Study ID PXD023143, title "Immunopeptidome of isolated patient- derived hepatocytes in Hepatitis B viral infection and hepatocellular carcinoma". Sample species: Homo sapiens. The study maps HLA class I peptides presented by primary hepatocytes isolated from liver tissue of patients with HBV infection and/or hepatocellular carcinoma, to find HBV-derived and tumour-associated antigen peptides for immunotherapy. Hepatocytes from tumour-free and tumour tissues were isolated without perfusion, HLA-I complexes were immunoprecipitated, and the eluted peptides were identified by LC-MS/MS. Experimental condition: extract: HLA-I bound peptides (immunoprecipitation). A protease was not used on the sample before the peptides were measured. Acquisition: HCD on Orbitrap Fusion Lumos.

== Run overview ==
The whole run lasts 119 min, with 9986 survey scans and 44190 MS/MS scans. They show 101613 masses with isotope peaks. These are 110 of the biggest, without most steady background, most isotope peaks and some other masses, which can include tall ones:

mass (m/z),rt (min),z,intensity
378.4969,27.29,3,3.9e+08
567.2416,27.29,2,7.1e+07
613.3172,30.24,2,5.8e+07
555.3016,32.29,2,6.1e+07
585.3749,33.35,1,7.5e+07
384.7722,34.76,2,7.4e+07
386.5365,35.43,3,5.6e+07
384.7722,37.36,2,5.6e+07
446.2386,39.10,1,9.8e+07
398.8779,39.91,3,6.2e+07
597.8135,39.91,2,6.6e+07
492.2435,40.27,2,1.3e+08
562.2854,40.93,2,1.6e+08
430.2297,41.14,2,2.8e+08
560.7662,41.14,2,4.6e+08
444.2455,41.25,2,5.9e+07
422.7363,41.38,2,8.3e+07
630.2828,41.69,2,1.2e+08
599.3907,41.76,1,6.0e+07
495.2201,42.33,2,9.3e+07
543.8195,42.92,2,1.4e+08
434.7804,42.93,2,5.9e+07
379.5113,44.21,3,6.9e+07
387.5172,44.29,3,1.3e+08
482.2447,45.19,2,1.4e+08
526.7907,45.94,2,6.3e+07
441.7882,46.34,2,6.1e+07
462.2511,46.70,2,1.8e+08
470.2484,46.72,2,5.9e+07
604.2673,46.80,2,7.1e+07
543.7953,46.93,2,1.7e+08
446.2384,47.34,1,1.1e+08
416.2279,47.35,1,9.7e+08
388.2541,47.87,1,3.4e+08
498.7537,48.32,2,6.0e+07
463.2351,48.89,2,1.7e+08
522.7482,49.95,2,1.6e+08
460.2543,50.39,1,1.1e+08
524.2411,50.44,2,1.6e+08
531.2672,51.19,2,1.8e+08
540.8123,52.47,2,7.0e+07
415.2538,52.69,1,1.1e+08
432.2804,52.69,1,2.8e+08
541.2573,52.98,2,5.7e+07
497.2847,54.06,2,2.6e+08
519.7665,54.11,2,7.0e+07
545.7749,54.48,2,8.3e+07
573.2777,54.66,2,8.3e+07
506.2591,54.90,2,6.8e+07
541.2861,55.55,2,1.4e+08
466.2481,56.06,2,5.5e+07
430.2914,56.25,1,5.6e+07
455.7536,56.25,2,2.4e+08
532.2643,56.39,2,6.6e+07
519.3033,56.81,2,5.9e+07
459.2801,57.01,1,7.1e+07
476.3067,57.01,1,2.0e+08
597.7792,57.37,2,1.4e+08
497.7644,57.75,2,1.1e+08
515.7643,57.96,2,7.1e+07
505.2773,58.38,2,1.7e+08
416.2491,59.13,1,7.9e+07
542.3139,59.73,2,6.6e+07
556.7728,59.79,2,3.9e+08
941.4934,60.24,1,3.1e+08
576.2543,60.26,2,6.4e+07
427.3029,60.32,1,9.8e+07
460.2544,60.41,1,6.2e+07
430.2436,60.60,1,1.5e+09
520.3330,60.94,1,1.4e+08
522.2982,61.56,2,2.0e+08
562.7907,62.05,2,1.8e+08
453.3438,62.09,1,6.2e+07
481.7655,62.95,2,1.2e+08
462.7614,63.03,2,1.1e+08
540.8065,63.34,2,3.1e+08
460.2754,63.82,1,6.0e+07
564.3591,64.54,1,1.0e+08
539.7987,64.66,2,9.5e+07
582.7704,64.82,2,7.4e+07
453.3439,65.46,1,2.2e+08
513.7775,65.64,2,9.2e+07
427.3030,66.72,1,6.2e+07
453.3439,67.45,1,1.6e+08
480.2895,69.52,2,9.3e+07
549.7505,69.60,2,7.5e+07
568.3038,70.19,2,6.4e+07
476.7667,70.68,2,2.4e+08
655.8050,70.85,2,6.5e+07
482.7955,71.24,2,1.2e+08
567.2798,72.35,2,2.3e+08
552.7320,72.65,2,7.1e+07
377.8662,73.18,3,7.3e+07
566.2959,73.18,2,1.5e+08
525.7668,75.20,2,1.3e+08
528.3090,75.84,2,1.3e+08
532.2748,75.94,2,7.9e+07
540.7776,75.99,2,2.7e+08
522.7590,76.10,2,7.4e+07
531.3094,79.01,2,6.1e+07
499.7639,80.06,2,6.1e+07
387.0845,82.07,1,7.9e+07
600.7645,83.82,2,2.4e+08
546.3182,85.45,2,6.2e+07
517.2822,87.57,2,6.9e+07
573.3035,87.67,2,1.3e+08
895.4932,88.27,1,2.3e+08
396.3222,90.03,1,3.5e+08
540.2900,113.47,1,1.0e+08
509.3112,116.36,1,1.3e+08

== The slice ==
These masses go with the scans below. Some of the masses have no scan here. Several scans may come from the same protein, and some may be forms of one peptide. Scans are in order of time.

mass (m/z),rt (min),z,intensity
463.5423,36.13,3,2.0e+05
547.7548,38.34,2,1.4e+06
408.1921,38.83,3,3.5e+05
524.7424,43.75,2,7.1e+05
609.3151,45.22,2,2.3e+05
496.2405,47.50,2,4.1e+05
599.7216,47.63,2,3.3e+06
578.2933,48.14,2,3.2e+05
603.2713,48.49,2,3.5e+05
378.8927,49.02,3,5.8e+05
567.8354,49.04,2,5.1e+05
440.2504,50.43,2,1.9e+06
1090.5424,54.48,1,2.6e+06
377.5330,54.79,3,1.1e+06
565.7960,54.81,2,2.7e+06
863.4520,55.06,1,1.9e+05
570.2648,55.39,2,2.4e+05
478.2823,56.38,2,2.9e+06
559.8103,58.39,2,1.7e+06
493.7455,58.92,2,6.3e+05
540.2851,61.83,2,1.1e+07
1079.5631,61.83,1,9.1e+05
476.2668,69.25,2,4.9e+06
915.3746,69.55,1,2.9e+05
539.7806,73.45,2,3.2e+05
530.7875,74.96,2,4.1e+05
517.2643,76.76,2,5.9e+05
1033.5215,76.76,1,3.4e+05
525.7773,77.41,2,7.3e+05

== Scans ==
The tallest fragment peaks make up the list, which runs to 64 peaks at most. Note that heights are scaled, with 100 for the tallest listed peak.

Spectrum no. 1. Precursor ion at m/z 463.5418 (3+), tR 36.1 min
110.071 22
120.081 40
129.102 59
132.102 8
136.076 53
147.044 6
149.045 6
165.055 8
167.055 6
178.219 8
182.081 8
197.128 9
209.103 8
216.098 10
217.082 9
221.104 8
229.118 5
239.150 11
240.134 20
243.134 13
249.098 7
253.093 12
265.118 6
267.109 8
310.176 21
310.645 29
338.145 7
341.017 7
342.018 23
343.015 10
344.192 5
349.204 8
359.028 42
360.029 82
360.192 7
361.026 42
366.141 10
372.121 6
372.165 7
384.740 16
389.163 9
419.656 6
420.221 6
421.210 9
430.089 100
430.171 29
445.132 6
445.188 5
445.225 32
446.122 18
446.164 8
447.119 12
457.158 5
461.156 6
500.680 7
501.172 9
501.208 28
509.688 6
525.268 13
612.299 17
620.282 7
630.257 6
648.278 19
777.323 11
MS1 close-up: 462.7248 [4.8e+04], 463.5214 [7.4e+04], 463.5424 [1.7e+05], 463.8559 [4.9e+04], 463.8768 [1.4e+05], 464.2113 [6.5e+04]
Sequence: YEHAFESSQKY, high, 99%
Explained peaks:
136.076,Y immonium
120.081,F immonium
430.171,b3
501.208,b4
110.071,H immonium
310.176,y2
648.278,b5
612.299,y5
525.268,y4
777.323,b6
389.163,b6++
421.210,y3-NH3
182.081,y1
338.145,EHA internal
620.282,a5
420.221,y3-H2O
265.118,a2
344.192,SQK internal

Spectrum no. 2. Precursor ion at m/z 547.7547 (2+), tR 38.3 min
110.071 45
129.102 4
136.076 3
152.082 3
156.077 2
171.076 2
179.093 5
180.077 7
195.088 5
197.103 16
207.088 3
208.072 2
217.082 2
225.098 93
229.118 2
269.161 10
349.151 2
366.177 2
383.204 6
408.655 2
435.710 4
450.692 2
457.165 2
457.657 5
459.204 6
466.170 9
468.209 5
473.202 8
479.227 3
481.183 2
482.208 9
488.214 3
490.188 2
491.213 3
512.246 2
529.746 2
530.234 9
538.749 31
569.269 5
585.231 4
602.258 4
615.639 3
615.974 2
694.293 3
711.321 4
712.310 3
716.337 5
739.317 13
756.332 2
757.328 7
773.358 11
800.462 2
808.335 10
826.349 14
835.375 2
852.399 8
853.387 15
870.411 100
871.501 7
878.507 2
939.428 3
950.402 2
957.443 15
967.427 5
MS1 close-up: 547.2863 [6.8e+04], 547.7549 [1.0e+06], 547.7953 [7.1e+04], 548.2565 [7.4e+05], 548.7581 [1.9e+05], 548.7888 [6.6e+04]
Sequence: HSPGFGENHL, high, 99%
Explained peaks:
870.411,y8
225.098,b2
110.071,H immonium
538.749,precursor-H2O++
197.103,a2
853.387,y8-NH3
957.443,y9
826.349,b8
773.358,y7
808.335,b8-H2O
269.161,y2
482.208,b9++
852.399,y8-H2O
473.202,b9-H2O++
383.204,y3
569.269,y5
716.337,y6
602.258,PGFGEN internal
435.710,y8++
207.088,b2-H2O
939.428,y9-H2O
694.293,b7-H2O
488.214,PGFGE internal
712.310,b7
479.227,y9++
366.177,y3-NH3
756.332,y7-NH3
512.246,y4

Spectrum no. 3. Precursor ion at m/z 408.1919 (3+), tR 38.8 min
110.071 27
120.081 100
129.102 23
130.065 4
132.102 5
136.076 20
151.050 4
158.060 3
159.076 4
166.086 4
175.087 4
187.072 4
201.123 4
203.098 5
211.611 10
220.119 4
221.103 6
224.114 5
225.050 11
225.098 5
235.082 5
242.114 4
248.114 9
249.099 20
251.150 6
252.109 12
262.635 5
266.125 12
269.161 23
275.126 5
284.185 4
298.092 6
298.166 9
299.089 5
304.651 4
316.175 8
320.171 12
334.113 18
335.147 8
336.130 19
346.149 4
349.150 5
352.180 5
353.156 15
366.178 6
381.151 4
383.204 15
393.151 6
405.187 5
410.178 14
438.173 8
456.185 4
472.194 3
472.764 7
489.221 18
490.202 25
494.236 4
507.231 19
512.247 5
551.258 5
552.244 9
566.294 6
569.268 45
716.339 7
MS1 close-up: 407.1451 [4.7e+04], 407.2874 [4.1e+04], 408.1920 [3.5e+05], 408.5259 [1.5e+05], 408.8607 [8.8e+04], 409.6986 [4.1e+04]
Compared with scan 2, this peptide measures about 128.06 Da heavier. Shared peaks include scan 2's y2, y3, y4, y5 and y6. Moved by the same mass: scan 2's b2 to 353.156 (b3 here).
Sequence: QHSPGFGENHL, high, 99%
Explained peaks:
120.081,F immonium
569.268,y5
110.071,H immonium
490.202,b5-NH3
269.161,y2
249.099,b2-NH3
336.130,b3-NH3
507.231,b5
489.221,b5-H2O
383.204,y3
353.156,b3
266.125,b2
252.109,NH internal
248.114,b2-H2O
552.244,y5-NH3
438.173,GENH internal
335.147,b3-H2O
716.339,y6
366.178,y3-NH3
251.150,y2-H2O
132.102,y1
551.258,y5-H2O
512.247,y4
225.098,HS internal
224.114,NH-CO internal
242.114,SPG internal
187.072,GE internal
381.151,ENH internal
159.076,GE-CO internal
494.236,y4-H2O

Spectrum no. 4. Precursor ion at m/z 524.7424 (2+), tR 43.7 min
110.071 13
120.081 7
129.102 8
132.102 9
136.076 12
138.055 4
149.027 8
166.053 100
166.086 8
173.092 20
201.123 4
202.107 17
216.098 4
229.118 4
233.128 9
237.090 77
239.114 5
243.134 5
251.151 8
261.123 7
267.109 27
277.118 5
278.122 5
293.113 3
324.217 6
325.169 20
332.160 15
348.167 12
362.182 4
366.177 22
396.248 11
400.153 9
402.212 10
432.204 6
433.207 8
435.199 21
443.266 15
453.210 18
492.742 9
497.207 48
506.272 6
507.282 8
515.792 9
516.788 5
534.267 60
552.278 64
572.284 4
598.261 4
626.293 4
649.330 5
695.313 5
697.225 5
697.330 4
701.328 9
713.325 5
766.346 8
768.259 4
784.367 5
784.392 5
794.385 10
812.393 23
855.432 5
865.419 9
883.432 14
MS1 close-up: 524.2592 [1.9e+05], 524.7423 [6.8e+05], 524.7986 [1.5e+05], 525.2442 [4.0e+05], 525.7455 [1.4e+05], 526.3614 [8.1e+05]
Sequence: HEVSVPYAM[Oxidation], high, 99%
Explained peaks:
166.053,y1
237.090,y2
552.278,b5
534.267,b5-H2O
497.207,y4
267.109,b2
812.393,b7
366.177,b3
435.199,b4-H2O
173.092,y2-CH4SO
325.169,b6++
453.210,b4
332.160,PYA internal
883.432,b8
110.071,H immonium
348.167,b3-H2O
136.076,Y immonium
794.385,b7-H2O
865.419,b8-H2O
400.153,y3
492.742,precursor-CH4SO++
233.128,PY-CO internal
433.207,y4-CH4SO
261.123,PY internal
239.114,a2
855.432,a8
649.330,b6
229.118,EV internal
201.123,EV-CO internal

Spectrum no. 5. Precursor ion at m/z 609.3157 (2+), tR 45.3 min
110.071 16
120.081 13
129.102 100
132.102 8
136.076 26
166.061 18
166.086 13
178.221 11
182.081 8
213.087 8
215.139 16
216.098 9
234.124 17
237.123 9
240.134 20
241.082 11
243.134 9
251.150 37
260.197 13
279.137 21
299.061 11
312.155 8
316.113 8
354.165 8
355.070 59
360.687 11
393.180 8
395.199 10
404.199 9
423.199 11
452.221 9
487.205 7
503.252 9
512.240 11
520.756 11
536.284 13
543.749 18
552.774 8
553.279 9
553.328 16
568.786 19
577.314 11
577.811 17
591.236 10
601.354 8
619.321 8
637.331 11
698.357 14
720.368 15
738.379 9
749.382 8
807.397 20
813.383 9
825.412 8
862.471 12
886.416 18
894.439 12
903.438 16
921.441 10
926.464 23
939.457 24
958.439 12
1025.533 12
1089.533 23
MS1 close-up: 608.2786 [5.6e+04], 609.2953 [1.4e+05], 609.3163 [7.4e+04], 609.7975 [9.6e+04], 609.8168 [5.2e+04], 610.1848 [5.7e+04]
Sequence: KYLDYM[Oxidation]QKI, fairly high, 90%
Explained peaks:
136.076,Y immonium
1089.533,y8
926.464,y7
698.357,y5
260.197,y2
862.471,y7-CH4SO
1025.533,y8-CH4SO
894.439,b7-CH4SO
958.439,b7
577.314,precursor-CH4SO++
813.383,y6
503.252,b4-NH3
749.382,y6-CH4SO
132.102,y1
Likely co-fragmented peptide: IHGDLTTSNM[Oxidation]L (2+), giving b2 251.150, y2 279.137, y3 393.180, b4 423.199, b5 536.284, b6 637.331, b7 738.379, b8 825.412, b9 939.457

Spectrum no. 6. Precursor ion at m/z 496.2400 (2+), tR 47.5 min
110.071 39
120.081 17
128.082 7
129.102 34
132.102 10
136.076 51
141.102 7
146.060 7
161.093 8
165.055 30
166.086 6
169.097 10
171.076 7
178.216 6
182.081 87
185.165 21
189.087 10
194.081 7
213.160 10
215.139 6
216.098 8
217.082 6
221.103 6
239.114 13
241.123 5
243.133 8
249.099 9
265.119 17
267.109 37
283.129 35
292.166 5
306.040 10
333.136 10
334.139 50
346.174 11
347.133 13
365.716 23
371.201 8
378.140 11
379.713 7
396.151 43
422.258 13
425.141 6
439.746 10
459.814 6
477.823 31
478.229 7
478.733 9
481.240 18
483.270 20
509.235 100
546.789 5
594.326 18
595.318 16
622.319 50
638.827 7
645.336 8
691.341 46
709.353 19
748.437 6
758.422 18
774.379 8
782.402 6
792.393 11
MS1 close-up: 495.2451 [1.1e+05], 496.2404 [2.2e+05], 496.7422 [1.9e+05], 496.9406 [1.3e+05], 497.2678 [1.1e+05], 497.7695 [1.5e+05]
Sequence: HEEIISTY, high, 99%
Explained peaks:
509.235,b4
182.081,y1
136.076,Y immonium
622.319,b5
691.341,b6-H2O
396.151,b3
110.071,H immonium
267.109,b2
283.129,y2
709.353,b6
594.326,a5
481.240,a4
265.119,y2-H2O
239.114,a2
346.174,b6-H2O++
792.393,b7-H2O
378.140,b3-H2O
189.087,ST internal
249.099,b2-H2O
161.093,ST-CO internal
243.133,EI internal
171.076,ST-H2O internal
215.139,EI-CO internal

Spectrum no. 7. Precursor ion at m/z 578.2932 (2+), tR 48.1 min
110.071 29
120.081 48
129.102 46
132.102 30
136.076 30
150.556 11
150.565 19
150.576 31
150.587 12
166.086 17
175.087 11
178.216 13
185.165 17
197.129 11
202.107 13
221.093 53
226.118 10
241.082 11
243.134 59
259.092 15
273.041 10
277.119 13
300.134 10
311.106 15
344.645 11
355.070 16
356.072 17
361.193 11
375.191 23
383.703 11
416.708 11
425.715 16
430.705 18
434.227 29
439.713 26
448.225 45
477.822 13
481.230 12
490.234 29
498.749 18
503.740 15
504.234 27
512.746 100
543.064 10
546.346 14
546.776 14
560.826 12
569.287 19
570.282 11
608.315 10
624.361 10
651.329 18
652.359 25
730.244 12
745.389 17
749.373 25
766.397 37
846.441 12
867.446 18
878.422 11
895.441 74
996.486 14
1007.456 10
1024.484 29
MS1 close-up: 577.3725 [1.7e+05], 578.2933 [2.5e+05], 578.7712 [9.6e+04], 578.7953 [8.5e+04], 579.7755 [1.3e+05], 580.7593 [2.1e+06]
Sequence: KRGYFNEEL, fairly high, 95%
Explained peaks:
512.746,b8++
895.441,b7
243.134,y2-H2O
221.093,GY internal
120.081,F immonium
448.225,b7++
766.397,b6
132.102,y1
136.076,Y immonium
1024.484,b8
504.234,y4
439.713,b7-NH3++
749.373,b6-NH3
652.359,b5
375.191,b6-NH3++
569.287,precursor-H2O++
867.446,a7
259.092,EE internal
503.740,b8-H2O++
996.486,a8
878.422,b7-NH3
241.082,EE-H2O internal
383.703,b6++
1007.456,b8-NH3
624.361,a5

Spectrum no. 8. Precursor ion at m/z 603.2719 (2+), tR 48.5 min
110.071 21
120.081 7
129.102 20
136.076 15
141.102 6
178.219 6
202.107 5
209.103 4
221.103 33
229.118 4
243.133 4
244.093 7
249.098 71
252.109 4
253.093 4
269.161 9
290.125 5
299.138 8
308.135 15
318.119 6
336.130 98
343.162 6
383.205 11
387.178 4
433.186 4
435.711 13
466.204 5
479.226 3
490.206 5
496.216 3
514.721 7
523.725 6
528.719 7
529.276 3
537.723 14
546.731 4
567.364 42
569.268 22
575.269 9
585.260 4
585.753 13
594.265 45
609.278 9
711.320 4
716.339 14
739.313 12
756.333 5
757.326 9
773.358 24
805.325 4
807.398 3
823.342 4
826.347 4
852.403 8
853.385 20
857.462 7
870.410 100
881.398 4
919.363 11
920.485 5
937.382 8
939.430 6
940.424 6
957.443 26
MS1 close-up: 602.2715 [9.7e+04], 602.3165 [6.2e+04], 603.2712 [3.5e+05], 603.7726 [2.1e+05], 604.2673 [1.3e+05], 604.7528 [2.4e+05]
Against scan 3, the neutral mass is about 17.02 Da lighter. The peaks in common include scan 3's y2, y3, y5 and y6. Shifted by that mass: scan 3's b2 to 249.098, b3 to 336.130, b5 to 490.206.
Sequence: [Gln->pyro-Glu]-QHSPGFGENHL, high, 99%
Explained peaks:
870.410,y8
336.130,b3
249.098,b2
594.265,precursor-H2O++
221.103,a2
957.443,y9
773.358,y7
569.268,y5
110.071,H immonium
853.385,y8-NH3
308.135,a3
716.339,y6
537.723,b10++
435.711,y8++
919.363,b9-H2O
383.205,y3
269.161,y2
937.382,b9
852.403,y8-H2O
528.719,b10-H2O++
120.081,F immonium
244.093,EN internal
318.119,b3-H2O
940.424,y9-NH3
939.430,y9-H2O
490.206,b5
756.333,y7-NH3
433.186,b4
387.178,y7++
252.109,NH internal
805.325,b8-H2O
823.342,b8
479.226,y9++

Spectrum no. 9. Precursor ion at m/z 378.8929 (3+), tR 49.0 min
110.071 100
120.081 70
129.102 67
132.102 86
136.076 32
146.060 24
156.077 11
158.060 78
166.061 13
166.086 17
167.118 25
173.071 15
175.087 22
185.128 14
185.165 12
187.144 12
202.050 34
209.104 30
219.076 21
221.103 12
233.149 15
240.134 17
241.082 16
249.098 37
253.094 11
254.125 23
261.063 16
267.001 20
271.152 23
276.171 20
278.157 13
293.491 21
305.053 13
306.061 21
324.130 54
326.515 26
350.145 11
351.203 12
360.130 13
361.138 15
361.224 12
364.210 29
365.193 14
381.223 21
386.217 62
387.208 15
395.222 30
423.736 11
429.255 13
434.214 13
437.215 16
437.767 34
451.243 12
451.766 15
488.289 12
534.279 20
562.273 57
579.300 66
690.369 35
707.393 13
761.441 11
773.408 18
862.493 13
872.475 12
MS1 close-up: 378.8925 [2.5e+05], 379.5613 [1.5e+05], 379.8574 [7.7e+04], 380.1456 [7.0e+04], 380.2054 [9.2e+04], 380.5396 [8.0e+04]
Sequence: NRYQKVLTL, high, 99%
Explained peaks:
132.102,y1
386.217,b6-H2O++
562.273,b4
690.369,b5
136.076,Y immonium
395.222,b6++
254.125,b2-NH3
271.152,b2
534.279,a4
451.766,b7++
233.149,y2
434.214,b3

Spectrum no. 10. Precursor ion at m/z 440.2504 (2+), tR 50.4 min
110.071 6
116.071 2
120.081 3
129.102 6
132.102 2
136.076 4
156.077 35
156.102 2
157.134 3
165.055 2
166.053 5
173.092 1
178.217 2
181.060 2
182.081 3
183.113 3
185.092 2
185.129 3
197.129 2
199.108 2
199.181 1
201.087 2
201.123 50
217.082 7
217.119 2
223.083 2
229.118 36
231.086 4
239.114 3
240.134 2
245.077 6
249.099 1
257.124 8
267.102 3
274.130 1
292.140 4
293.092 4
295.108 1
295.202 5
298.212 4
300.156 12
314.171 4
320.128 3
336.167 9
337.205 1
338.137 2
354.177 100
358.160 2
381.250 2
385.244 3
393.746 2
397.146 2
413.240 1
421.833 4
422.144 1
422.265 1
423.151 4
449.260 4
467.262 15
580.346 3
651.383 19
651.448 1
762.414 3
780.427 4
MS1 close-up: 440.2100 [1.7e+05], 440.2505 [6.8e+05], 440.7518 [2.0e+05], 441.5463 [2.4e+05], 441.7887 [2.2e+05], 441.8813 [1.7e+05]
Sequence: VEALIPTH, high, 99%
Explained peaks:
354.177,y3
201.123,a2
229.118,b2
156.077,y1
651.383,y6
467.262,y4
300.156,b3
336.167,y3-H2O
257.124,y2
110.071,H immonium
780.427,y7
314.171,EAL internal
298.212,ALI internal
239.114,y2-H2O
185.129,AL internal
580.346,y5
157.134,AL-CO internal
762.414,y7-H2O
385.244,a4
201.087,EA internal
199.108,PT internal
413.240,b4
173.092,EA-CO internal

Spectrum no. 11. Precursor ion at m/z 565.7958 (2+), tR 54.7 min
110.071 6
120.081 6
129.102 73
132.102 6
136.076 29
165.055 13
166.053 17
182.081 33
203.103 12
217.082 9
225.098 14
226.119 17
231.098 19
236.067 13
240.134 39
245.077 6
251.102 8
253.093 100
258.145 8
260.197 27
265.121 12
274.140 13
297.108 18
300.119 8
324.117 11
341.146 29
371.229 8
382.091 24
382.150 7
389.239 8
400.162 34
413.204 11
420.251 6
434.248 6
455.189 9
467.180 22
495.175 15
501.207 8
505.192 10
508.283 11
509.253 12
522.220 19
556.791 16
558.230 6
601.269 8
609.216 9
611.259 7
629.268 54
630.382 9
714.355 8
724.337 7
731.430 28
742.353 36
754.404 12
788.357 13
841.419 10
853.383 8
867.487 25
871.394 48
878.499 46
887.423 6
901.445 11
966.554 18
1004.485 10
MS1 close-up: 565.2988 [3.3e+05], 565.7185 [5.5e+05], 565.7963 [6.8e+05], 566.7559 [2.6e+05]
Sequence: DHFTGAIEKL, high, 99%
Explained peaks:
253.093,b2
629.268,b6
871.394,b8
878.499,y8
240.134,EK-H2O internal
742.353,b7
400.162,b3
731.430,y7
260.197,y2
556.791,precursor-H2O++
225.098,a2
508.283,y9++
630.382,y6
714.355,a7
389.239,y3
371.229,y3-H2O
853.383,b8-H2O
501.207,b4
258.145,EK internal
601.269,a6
611.259,b6-H2O
382.150,b3-H2O
724.337,b7-H2O
110.071,H immonium
558.230,b5
120.081,F immonium
132.102,y1

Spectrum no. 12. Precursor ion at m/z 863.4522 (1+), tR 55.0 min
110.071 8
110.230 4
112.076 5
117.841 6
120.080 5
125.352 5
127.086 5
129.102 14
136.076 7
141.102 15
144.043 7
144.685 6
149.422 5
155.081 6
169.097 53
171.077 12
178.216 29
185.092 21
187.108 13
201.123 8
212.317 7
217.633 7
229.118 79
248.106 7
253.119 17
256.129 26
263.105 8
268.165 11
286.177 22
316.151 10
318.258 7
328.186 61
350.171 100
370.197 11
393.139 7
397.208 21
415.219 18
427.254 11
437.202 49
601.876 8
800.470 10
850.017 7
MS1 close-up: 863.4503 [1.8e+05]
Sequence: VEVVSPAY, fairly high, 95%
Explained peaks:
350.171,y3
229.118,b2
328.186,b3
169.097,PA internal
437.202,y4
256.129,SPA internal
286.177,VVS internal
185.092,SP internal
415.219,EVVS internal
253.119,y2
141.102,PA-CO internal
187.108,VS internal
427.254,b4
268.165,VVS-H2O internal
201.123,a2
136.076,Y immonium

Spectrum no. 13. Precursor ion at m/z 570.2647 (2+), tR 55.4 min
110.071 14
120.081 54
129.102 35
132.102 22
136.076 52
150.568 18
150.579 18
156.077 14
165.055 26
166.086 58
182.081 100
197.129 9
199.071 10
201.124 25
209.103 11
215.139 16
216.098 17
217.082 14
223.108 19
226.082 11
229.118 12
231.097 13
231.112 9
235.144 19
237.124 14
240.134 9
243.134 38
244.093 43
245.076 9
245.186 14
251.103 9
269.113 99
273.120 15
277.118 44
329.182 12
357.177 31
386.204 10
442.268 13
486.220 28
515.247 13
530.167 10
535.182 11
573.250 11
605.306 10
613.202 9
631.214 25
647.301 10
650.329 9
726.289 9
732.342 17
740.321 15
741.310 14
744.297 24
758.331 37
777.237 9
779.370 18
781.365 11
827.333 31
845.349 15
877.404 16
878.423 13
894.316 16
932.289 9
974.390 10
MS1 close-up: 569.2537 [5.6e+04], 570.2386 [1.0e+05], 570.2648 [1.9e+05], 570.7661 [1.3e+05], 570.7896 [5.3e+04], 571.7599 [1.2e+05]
Sequence: NELESGQISY, high, 99%
Explained peaks:
182.081,y1
269.113,y2
136.076,Y immonium
244.093,b2
758.331,b7
357.177,b3
486.220,b4
216.098,a2
740.321,b7-H2O
273.120,SGQ internal
741.310,b7-NH3
878.423,y8-H2O
329.182,a3
226.082,b2-H2O
573.250,b5
386.204,SGQI internal
251.103,y2-H2O

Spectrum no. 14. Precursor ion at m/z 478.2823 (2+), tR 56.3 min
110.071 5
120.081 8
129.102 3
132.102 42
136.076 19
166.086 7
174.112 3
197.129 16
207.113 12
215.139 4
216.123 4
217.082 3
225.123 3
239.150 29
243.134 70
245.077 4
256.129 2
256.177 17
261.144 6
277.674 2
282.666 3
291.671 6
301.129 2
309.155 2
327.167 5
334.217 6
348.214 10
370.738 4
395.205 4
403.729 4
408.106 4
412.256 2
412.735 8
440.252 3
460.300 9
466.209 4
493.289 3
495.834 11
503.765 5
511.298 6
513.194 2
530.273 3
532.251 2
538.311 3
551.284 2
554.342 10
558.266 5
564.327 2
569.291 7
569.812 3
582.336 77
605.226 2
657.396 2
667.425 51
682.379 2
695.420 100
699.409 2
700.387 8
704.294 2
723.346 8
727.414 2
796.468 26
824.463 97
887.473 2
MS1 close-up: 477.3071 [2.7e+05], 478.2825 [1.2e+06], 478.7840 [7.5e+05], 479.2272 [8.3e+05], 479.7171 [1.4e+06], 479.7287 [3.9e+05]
Sequence: VRPGTALEL, high, 98%
Explained peaks:
695.420,b7
824.463,b8
582.336,b6
243.134,y2-H2O
667.425,a7
132.102,y1
239.150,b2-NH3
796.468,a8
256.177,b2
554.342,a6
348.214,b7++
700.387,y7
412.735,b8++
569.291,PGTALE internal
511.298,b5
291.671,b6++
261.144,y2
327.167,PGTA internal
403.729,b8-H2O++
440.252,PGTAL internal
493.289,b5-H2O
282.666,b6-H2O++
256.129,PGT internal
682.379,y7-H2O
564.327,b6-H2O

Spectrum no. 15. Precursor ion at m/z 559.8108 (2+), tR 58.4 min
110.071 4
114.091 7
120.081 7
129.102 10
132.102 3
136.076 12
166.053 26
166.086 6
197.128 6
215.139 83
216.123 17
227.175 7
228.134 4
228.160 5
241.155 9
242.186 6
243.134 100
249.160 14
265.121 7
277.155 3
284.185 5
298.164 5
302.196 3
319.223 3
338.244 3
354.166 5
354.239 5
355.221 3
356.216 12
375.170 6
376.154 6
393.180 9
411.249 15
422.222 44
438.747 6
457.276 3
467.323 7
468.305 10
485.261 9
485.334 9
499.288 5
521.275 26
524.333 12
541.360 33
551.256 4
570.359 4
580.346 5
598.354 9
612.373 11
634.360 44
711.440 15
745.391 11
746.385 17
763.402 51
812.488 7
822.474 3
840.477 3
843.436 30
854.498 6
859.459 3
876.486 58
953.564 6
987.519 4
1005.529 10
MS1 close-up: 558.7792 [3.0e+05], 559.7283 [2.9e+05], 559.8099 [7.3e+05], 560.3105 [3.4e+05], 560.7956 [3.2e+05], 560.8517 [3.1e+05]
Sequence: LEIELKQVM[Oxidation], high, 99%
Explained peaks:
243.134,b2
215.139,a2
876.486,y7
763.402,y6
634.360,y5
521.275,y4
166.053,y1
356.216,b3
745.391,y6-H2O
1005.529,y8
485.261,b4
393.180,y3
812.488,y7-CH4SO
265.121,y2
242.186,LK internal
953.564,b8
438.747,y7++
854.498,b7
375.170,y3-H2O
376.154,y3-NH3
499.288,ELKQ internal
570.359,y5-CH4SO
987.519,y8-H2O
228.134,QV internal
859.459,y7-NH3
457.276,y4-CH4SO

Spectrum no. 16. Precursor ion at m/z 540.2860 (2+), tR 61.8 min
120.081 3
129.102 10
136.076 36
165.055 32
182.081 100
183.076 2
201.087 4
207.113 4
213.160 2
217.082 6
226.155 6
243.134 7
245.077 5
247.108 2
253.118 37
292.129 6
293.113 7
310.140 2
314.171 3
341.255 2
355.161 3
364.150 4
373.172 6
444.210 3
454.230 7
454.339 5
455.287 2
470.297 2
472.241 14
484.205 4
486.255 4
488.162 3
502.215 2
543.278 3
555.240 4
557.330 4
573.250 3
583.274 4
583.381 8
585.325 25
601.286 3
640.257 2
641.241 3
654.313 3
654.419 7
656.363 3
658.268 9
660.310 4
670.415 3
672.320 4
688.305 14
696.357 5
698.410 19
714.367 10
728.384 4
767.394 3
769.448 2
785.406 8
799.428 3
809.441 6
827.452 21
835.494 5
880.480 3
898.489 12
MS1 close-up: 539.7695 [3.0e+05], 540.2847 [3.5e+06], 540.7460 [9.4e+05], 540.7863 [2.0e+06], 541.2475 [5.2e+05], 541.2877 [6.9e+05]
Sequence: DEKVLIEAY, high, 99%
Explained peaks:
182.081,y1
253.118,y2
136.076,Y immonium
585.325,b5
827.452,b7
698.410,b6
472.241,b4
898.489,b8
243.134,IE internal
454.230,b4-H2O
217.082,a2
809.441,b7-H2O
373.172,b3
835.494,y7
454.339,KVLI internal
245.077,b2
201.087,EA internal
557.330,a5
364.150,y3-H2O
355.161,b3-H2O
670.415,a6
880.480,b8-H2O
314.171,IEA internal
455.287,VLIE internal
341.255,KVL internal
470.297,EKVL internal
213.160,VL internal
183.076,EA-H2O internal

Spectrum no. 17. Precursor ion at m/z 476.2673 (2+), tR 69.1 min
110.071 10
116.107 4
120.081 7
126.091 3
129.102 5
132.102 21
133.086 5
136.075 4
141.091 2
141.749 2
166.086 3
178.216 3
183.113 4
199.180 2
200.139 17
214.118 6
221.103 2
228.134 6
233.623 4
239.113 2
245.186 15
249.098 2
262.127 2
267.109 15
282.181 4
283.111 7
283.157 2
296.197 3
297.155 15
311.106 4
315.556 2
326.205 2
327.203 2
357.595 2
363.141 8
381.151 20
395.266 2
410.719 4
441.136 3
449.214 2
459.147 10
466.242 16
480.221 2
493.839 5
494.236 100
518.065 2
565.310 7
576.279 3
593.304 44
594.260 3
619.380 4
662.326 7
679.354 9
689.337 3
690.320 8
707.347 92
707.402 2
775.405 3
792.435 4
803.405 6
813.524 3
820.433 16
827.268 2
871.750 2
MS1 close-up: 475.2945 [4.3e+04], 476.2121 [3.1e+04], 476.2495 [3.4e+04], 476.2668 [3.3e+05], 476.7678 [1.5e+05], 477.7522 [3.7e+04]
Sequence: HENIVNLL, medium, 80% or HENLVNLI, very low, 15%
The sequence fits with Ile and with Leu.
Explained peaks for the first candidate:
494.236,b4
707.347,b6
593.304,b5
132.102,y1
381.151,b3
200.139,NI-CO internal
466.242,a4
820.433,b7
297.155,b5++
245.186,y2
267.109,b2
110.071,H immonium
679.354,a6
363.141,b3-H2O
690.320,b6-NH3
565.310,a5
228.134,NI internal
214.118,VN internal
803.405,b7-NH3
792.435,a7
410.719,b7++
689.337,b6-H2O
576.279,b5-NH3
239.113,a2
249.098,b2-H2O
327.203,NIV internal

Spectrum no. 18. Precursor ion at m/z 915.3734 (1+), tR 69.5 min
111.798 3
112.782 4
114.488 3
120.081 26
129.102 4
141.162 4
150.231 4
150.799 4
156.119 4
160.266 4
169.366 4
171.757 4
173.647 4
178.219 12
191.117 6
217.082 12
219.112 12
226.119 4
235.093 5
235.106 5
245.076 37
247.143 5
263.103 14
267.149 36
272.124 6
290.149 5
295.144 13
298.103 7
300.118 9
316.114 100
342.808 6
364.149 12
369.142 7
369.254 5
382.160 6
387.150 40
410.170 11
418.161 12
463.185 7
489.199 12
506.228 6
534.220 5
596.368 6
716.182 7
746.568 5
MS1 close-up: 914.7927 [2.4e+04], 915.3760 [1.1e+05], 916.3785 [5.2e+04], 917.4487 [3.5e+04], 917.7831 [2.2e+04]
Sequence: DEAAFFDT, high, 99%
Explained peaks:
316.114,b3
387.150,b4
245.076,b2
267.149,FF-CO internal
120.081,F immonium
263.103,FD internal
295.144,FF internal
364.149,y3-H2O
219.112,AF internal
217.082,a2
410.170,FFD internal
369.142,b4-H2O
191.117,AF-CO internal
382.160,y3
272.124,EAA internal
506.228,a5
235.106,FD-CO internal
290.149,AAF internal
534.220,b5
235.093,y2

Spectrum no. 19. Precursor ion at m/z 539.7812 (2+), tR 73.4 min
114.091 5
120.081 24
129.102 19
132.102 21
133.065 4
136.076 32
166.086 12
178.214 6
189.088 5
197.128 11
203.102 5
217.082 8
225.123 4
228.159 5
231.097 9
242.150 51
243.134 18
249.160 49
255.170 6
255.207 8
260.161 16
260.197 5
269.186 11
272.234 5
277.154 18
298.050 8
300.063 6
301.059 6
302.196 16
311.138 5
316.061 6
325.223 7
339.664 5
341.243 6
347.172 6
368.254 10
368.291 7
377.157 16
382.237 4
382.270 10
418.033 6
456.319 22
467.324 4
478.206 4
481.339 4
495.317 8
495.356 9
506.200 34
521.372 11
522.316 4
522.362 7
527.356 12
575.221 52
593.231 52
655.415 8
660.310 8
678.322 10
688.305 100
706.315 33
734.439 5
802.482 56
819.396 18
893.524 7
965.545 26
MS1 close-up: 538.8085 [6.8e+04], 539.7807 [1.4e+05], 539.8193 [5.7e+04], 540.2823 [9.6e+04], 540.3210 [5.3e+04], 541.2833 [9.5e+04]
Sequence: [Gln->pyro-Glu]-QHQESIIQL, high, 99%
Explained peaks:
688.305,b6-H2O
575.221,b5-H2O
593.231,b5
242.150,y2-H2O
506.200,b4
706.315,b6
132.102,y1
819.396,b7
243.134,y2-NH3
260.161,y2
377.157,b3
678.322,a6
114.091,y1-H2O
478.206,a4
Likely co-fragmented peptide: IYFQAPVKI (2+), giving y2 260.197, b2 277.154, y4 456.319, y5 527.356, y6 655.415, y7 802.482, y8 965.545

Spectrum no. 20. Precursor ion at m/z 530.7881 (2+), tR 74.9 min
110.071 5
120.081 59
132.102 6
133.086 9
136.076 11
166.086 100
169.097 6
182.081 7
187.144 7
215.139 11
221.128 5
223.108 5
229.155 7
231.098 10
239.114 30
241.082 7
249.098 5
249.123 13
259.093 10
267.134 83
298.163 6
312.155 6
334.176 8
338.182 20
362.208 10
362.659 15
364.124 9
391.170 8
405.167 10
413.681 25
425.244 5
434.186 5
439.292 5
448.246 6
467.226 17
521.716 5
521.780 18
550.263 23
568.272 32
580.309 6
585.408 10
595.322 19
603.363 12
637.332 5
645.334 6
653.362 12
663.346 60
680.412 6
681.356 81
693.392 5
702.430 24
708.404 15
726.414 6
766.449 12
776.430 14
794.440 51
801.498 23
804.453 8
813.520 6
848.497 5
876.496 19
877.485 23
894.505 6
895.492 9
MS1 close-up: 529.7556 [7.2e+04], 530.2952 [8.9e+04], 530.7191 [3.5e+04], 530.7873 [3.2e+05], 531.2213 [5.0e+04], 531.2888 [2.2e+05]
Sequence: THVETLLTF, high, 99%
Explained peaks:
166.086,y1
267.134,y2
681.356,b6
663.346,b6-H2O
120.081,F immonium
794.440,b7
568.272,b5
239.114,b2
877.485,b8-H2O
550.263,b5-H2O
338.182,b3
521.780,precursor-H2O++
467.226,b4
776.430,b7-H2O
249.123,y2-H2O
766.449,a7
653.362,a6
215.139,TL internal
362.208,y3-H2O
231.098,ET internal
895.492,b8
804.453,y7-H2O
187.144,TL-CO internal
448.246,b8++
110.071,H immonium
Likely co-fragmented peptide: EEVVRLPAF (2+), giving b2 259.093, y3 334.176, y5 603.363, y6 702.430, b6 726.414, y7 801.498, b8 894.505

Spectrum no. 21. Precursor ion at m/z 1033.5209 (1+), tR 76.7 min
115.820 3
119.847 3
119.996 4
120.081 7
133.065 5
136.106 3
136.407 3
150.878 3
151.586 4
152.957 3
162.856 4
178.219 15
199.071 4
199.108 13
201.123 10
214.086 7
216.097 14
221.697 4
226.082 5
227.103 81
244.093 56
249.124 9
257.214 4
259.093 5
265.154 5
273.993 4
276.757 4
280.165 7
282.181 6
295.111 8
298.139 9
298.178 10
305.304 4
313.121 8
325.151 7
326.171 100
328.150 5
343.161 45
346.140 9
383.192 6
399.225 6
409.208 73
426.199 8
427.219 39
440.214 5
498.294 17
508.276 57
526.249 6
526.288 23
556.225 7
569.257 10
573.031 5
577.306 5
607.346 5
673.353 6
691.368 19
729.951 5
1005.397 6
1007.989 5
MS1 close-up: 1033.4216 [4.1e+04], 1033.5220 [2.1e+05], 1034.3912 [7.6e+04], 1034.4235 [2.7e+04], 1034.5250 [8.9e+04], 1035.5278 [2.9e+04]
Sequence: NEVPEVTVF, high, 98%
Explained peaks:
326.171,EVP internal
244.093,b2
343.161,b3
427.219,PEVT internal
526.288,PEVTV internal
691.368,y6
216.097,a2
569.257,b5
120.081,F immonium
673.353,y6-H2O
440.214,b4
265.154,y2

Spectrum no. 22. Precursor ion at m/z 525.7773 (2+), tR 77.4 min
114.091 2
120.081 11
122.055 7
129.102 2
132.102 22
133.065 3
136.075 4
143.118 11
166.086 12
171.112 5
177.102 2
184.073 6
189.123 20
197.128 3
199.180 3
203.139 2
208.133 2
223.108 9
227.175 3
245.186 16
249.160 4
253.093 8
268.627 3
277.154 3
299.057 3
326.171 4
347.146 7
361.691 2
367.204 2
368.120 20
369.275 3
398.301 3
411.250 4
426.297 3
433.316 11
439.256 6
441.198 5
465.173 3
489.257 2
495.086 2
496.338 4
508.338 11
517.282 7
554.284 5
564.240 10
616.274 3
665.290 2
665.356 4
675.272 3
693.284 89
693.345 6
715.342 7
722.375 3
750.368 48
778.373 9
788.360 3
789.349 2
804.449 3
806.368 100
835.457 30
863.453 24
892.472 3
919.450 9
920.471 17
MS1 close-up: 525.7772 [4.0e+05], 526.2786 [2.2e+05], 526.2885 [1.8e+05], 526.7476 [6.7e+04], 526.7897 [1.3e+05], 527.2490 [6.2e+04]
Sequence: DHDPVEIIL, high, 99%
Explained peaks:
806.368,b7
693.284,b6
132.102,y1
368.120,b3
245.186,y2
564.240,b5
778.373,a7
919.450,b8
253.093,b2
347.146,b6++
439.256,PVEI internal
441.198,DPVE internal
326.171,PVE internal
788.360,b7-H2O
675.272,b6-H2O
465.173,b4
227.175,y2-H2O
197.128,PV internal
665.290,a6
114.091,y1-H2O

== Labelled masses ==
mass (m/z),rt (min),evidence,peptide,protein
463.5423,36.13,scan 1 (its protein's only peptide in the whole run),YEHAFESSQKY,YPEL2 (or a close relative) (rests on one peptide)
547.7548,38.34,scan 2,HSPGFGENHL,VWA5A
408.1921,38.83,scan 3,QHSPGFGENHL,VWA5A
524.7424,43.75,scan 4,HEVSVPYAM[Oxidation],RBM7
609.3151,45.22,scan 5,KYLDYM[Oxidation]QKI,LACTB
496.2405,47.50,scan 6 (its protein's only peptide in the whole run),HEEIISTY,ANKRD35 (rests on one peptide)
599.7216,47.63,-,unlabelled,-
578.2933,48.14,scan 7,KRGYFNEEL,DSP
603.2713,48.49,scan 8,[Gln->pyro-Glu]-QHSPGFGENHL,VWA5A
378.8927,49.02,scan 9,NRYQKVLTL,CSF1R
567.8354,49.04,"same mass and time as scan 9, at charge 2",NRYQKVLTL,CSF1R
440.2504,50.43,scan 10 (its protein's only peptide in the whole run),VEALIPTH,ESPN (rests on one peptide)
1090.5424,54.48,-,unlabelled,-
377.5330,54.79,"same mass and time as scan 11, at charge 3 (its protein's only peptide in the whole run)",DHFTGAIEKL,ODF2L (rests on one peptide)
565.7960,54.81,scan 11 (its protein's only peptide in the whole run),DHFTGAIEKL,ODF2L (rests on one peptide)
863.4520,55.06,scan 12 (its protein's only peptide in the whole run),VEVVSPAY,EMC7 (rests on one peptide)
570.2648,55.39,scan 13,NELESGQISY,DSP
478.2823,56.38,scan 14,VRPGTALEL,DSP
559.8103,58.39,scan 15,LEIELKQVM[Oxidation],DSP
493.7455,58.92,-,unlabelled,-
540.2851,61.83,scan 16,DEKVLIEAY,UBR2
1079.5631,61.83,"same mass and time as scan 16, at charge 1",DEKVLIEAY,UBR2
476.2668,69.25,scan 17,HENIVNLL (I or L uncertain),CSF1R (or a close relative)
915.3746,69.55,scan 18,DEAAFFDT,FGA
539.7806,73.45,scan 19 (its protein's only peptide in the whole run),[Gln->pyro-Glu]-QHQESIIQL,SSH1 (rests on one peptide)
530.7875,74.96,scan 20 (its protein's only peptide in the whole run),THVETLLTF,ADAM17 (rests on one peptide)
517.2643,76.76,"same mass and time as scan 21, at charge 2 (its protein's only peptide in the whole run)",NEVPEVTVF,HLA-DQA1 (or a close relative) (rests on one peptide)
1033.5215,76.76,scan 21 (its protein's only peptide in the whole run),NEVPEVTVF,HLA-DQA1 (or a close relative) (rests on one peptide)
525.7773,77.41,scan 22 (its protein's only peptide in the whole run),DHDPVEIIL,SENP6 (rests on one peptide)

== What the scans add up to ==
- Scans 2, 3 and 8: 2 peptides of von Willebrand factor A domain-containing protein 5A (VWA5A, O00534). These scans cover residues 671-681 of its 786 residues.
- Scans 7, 13, 14 and 15: 4 peptides of Desmoplakin (DSP, P15924). These scans cover residues 1291-1299, 2234-2243, 2283-2291 and 2393-2401 of its 2871 residues.
- Scans 9 and 17: 2 peptides of Macrophage colony-stimulating factor 1 receptor (CSF1R, P07333). These scans cover residues 255-263 and 643-650 of its 972 residues. 1 of the peptides could also come from a close relative.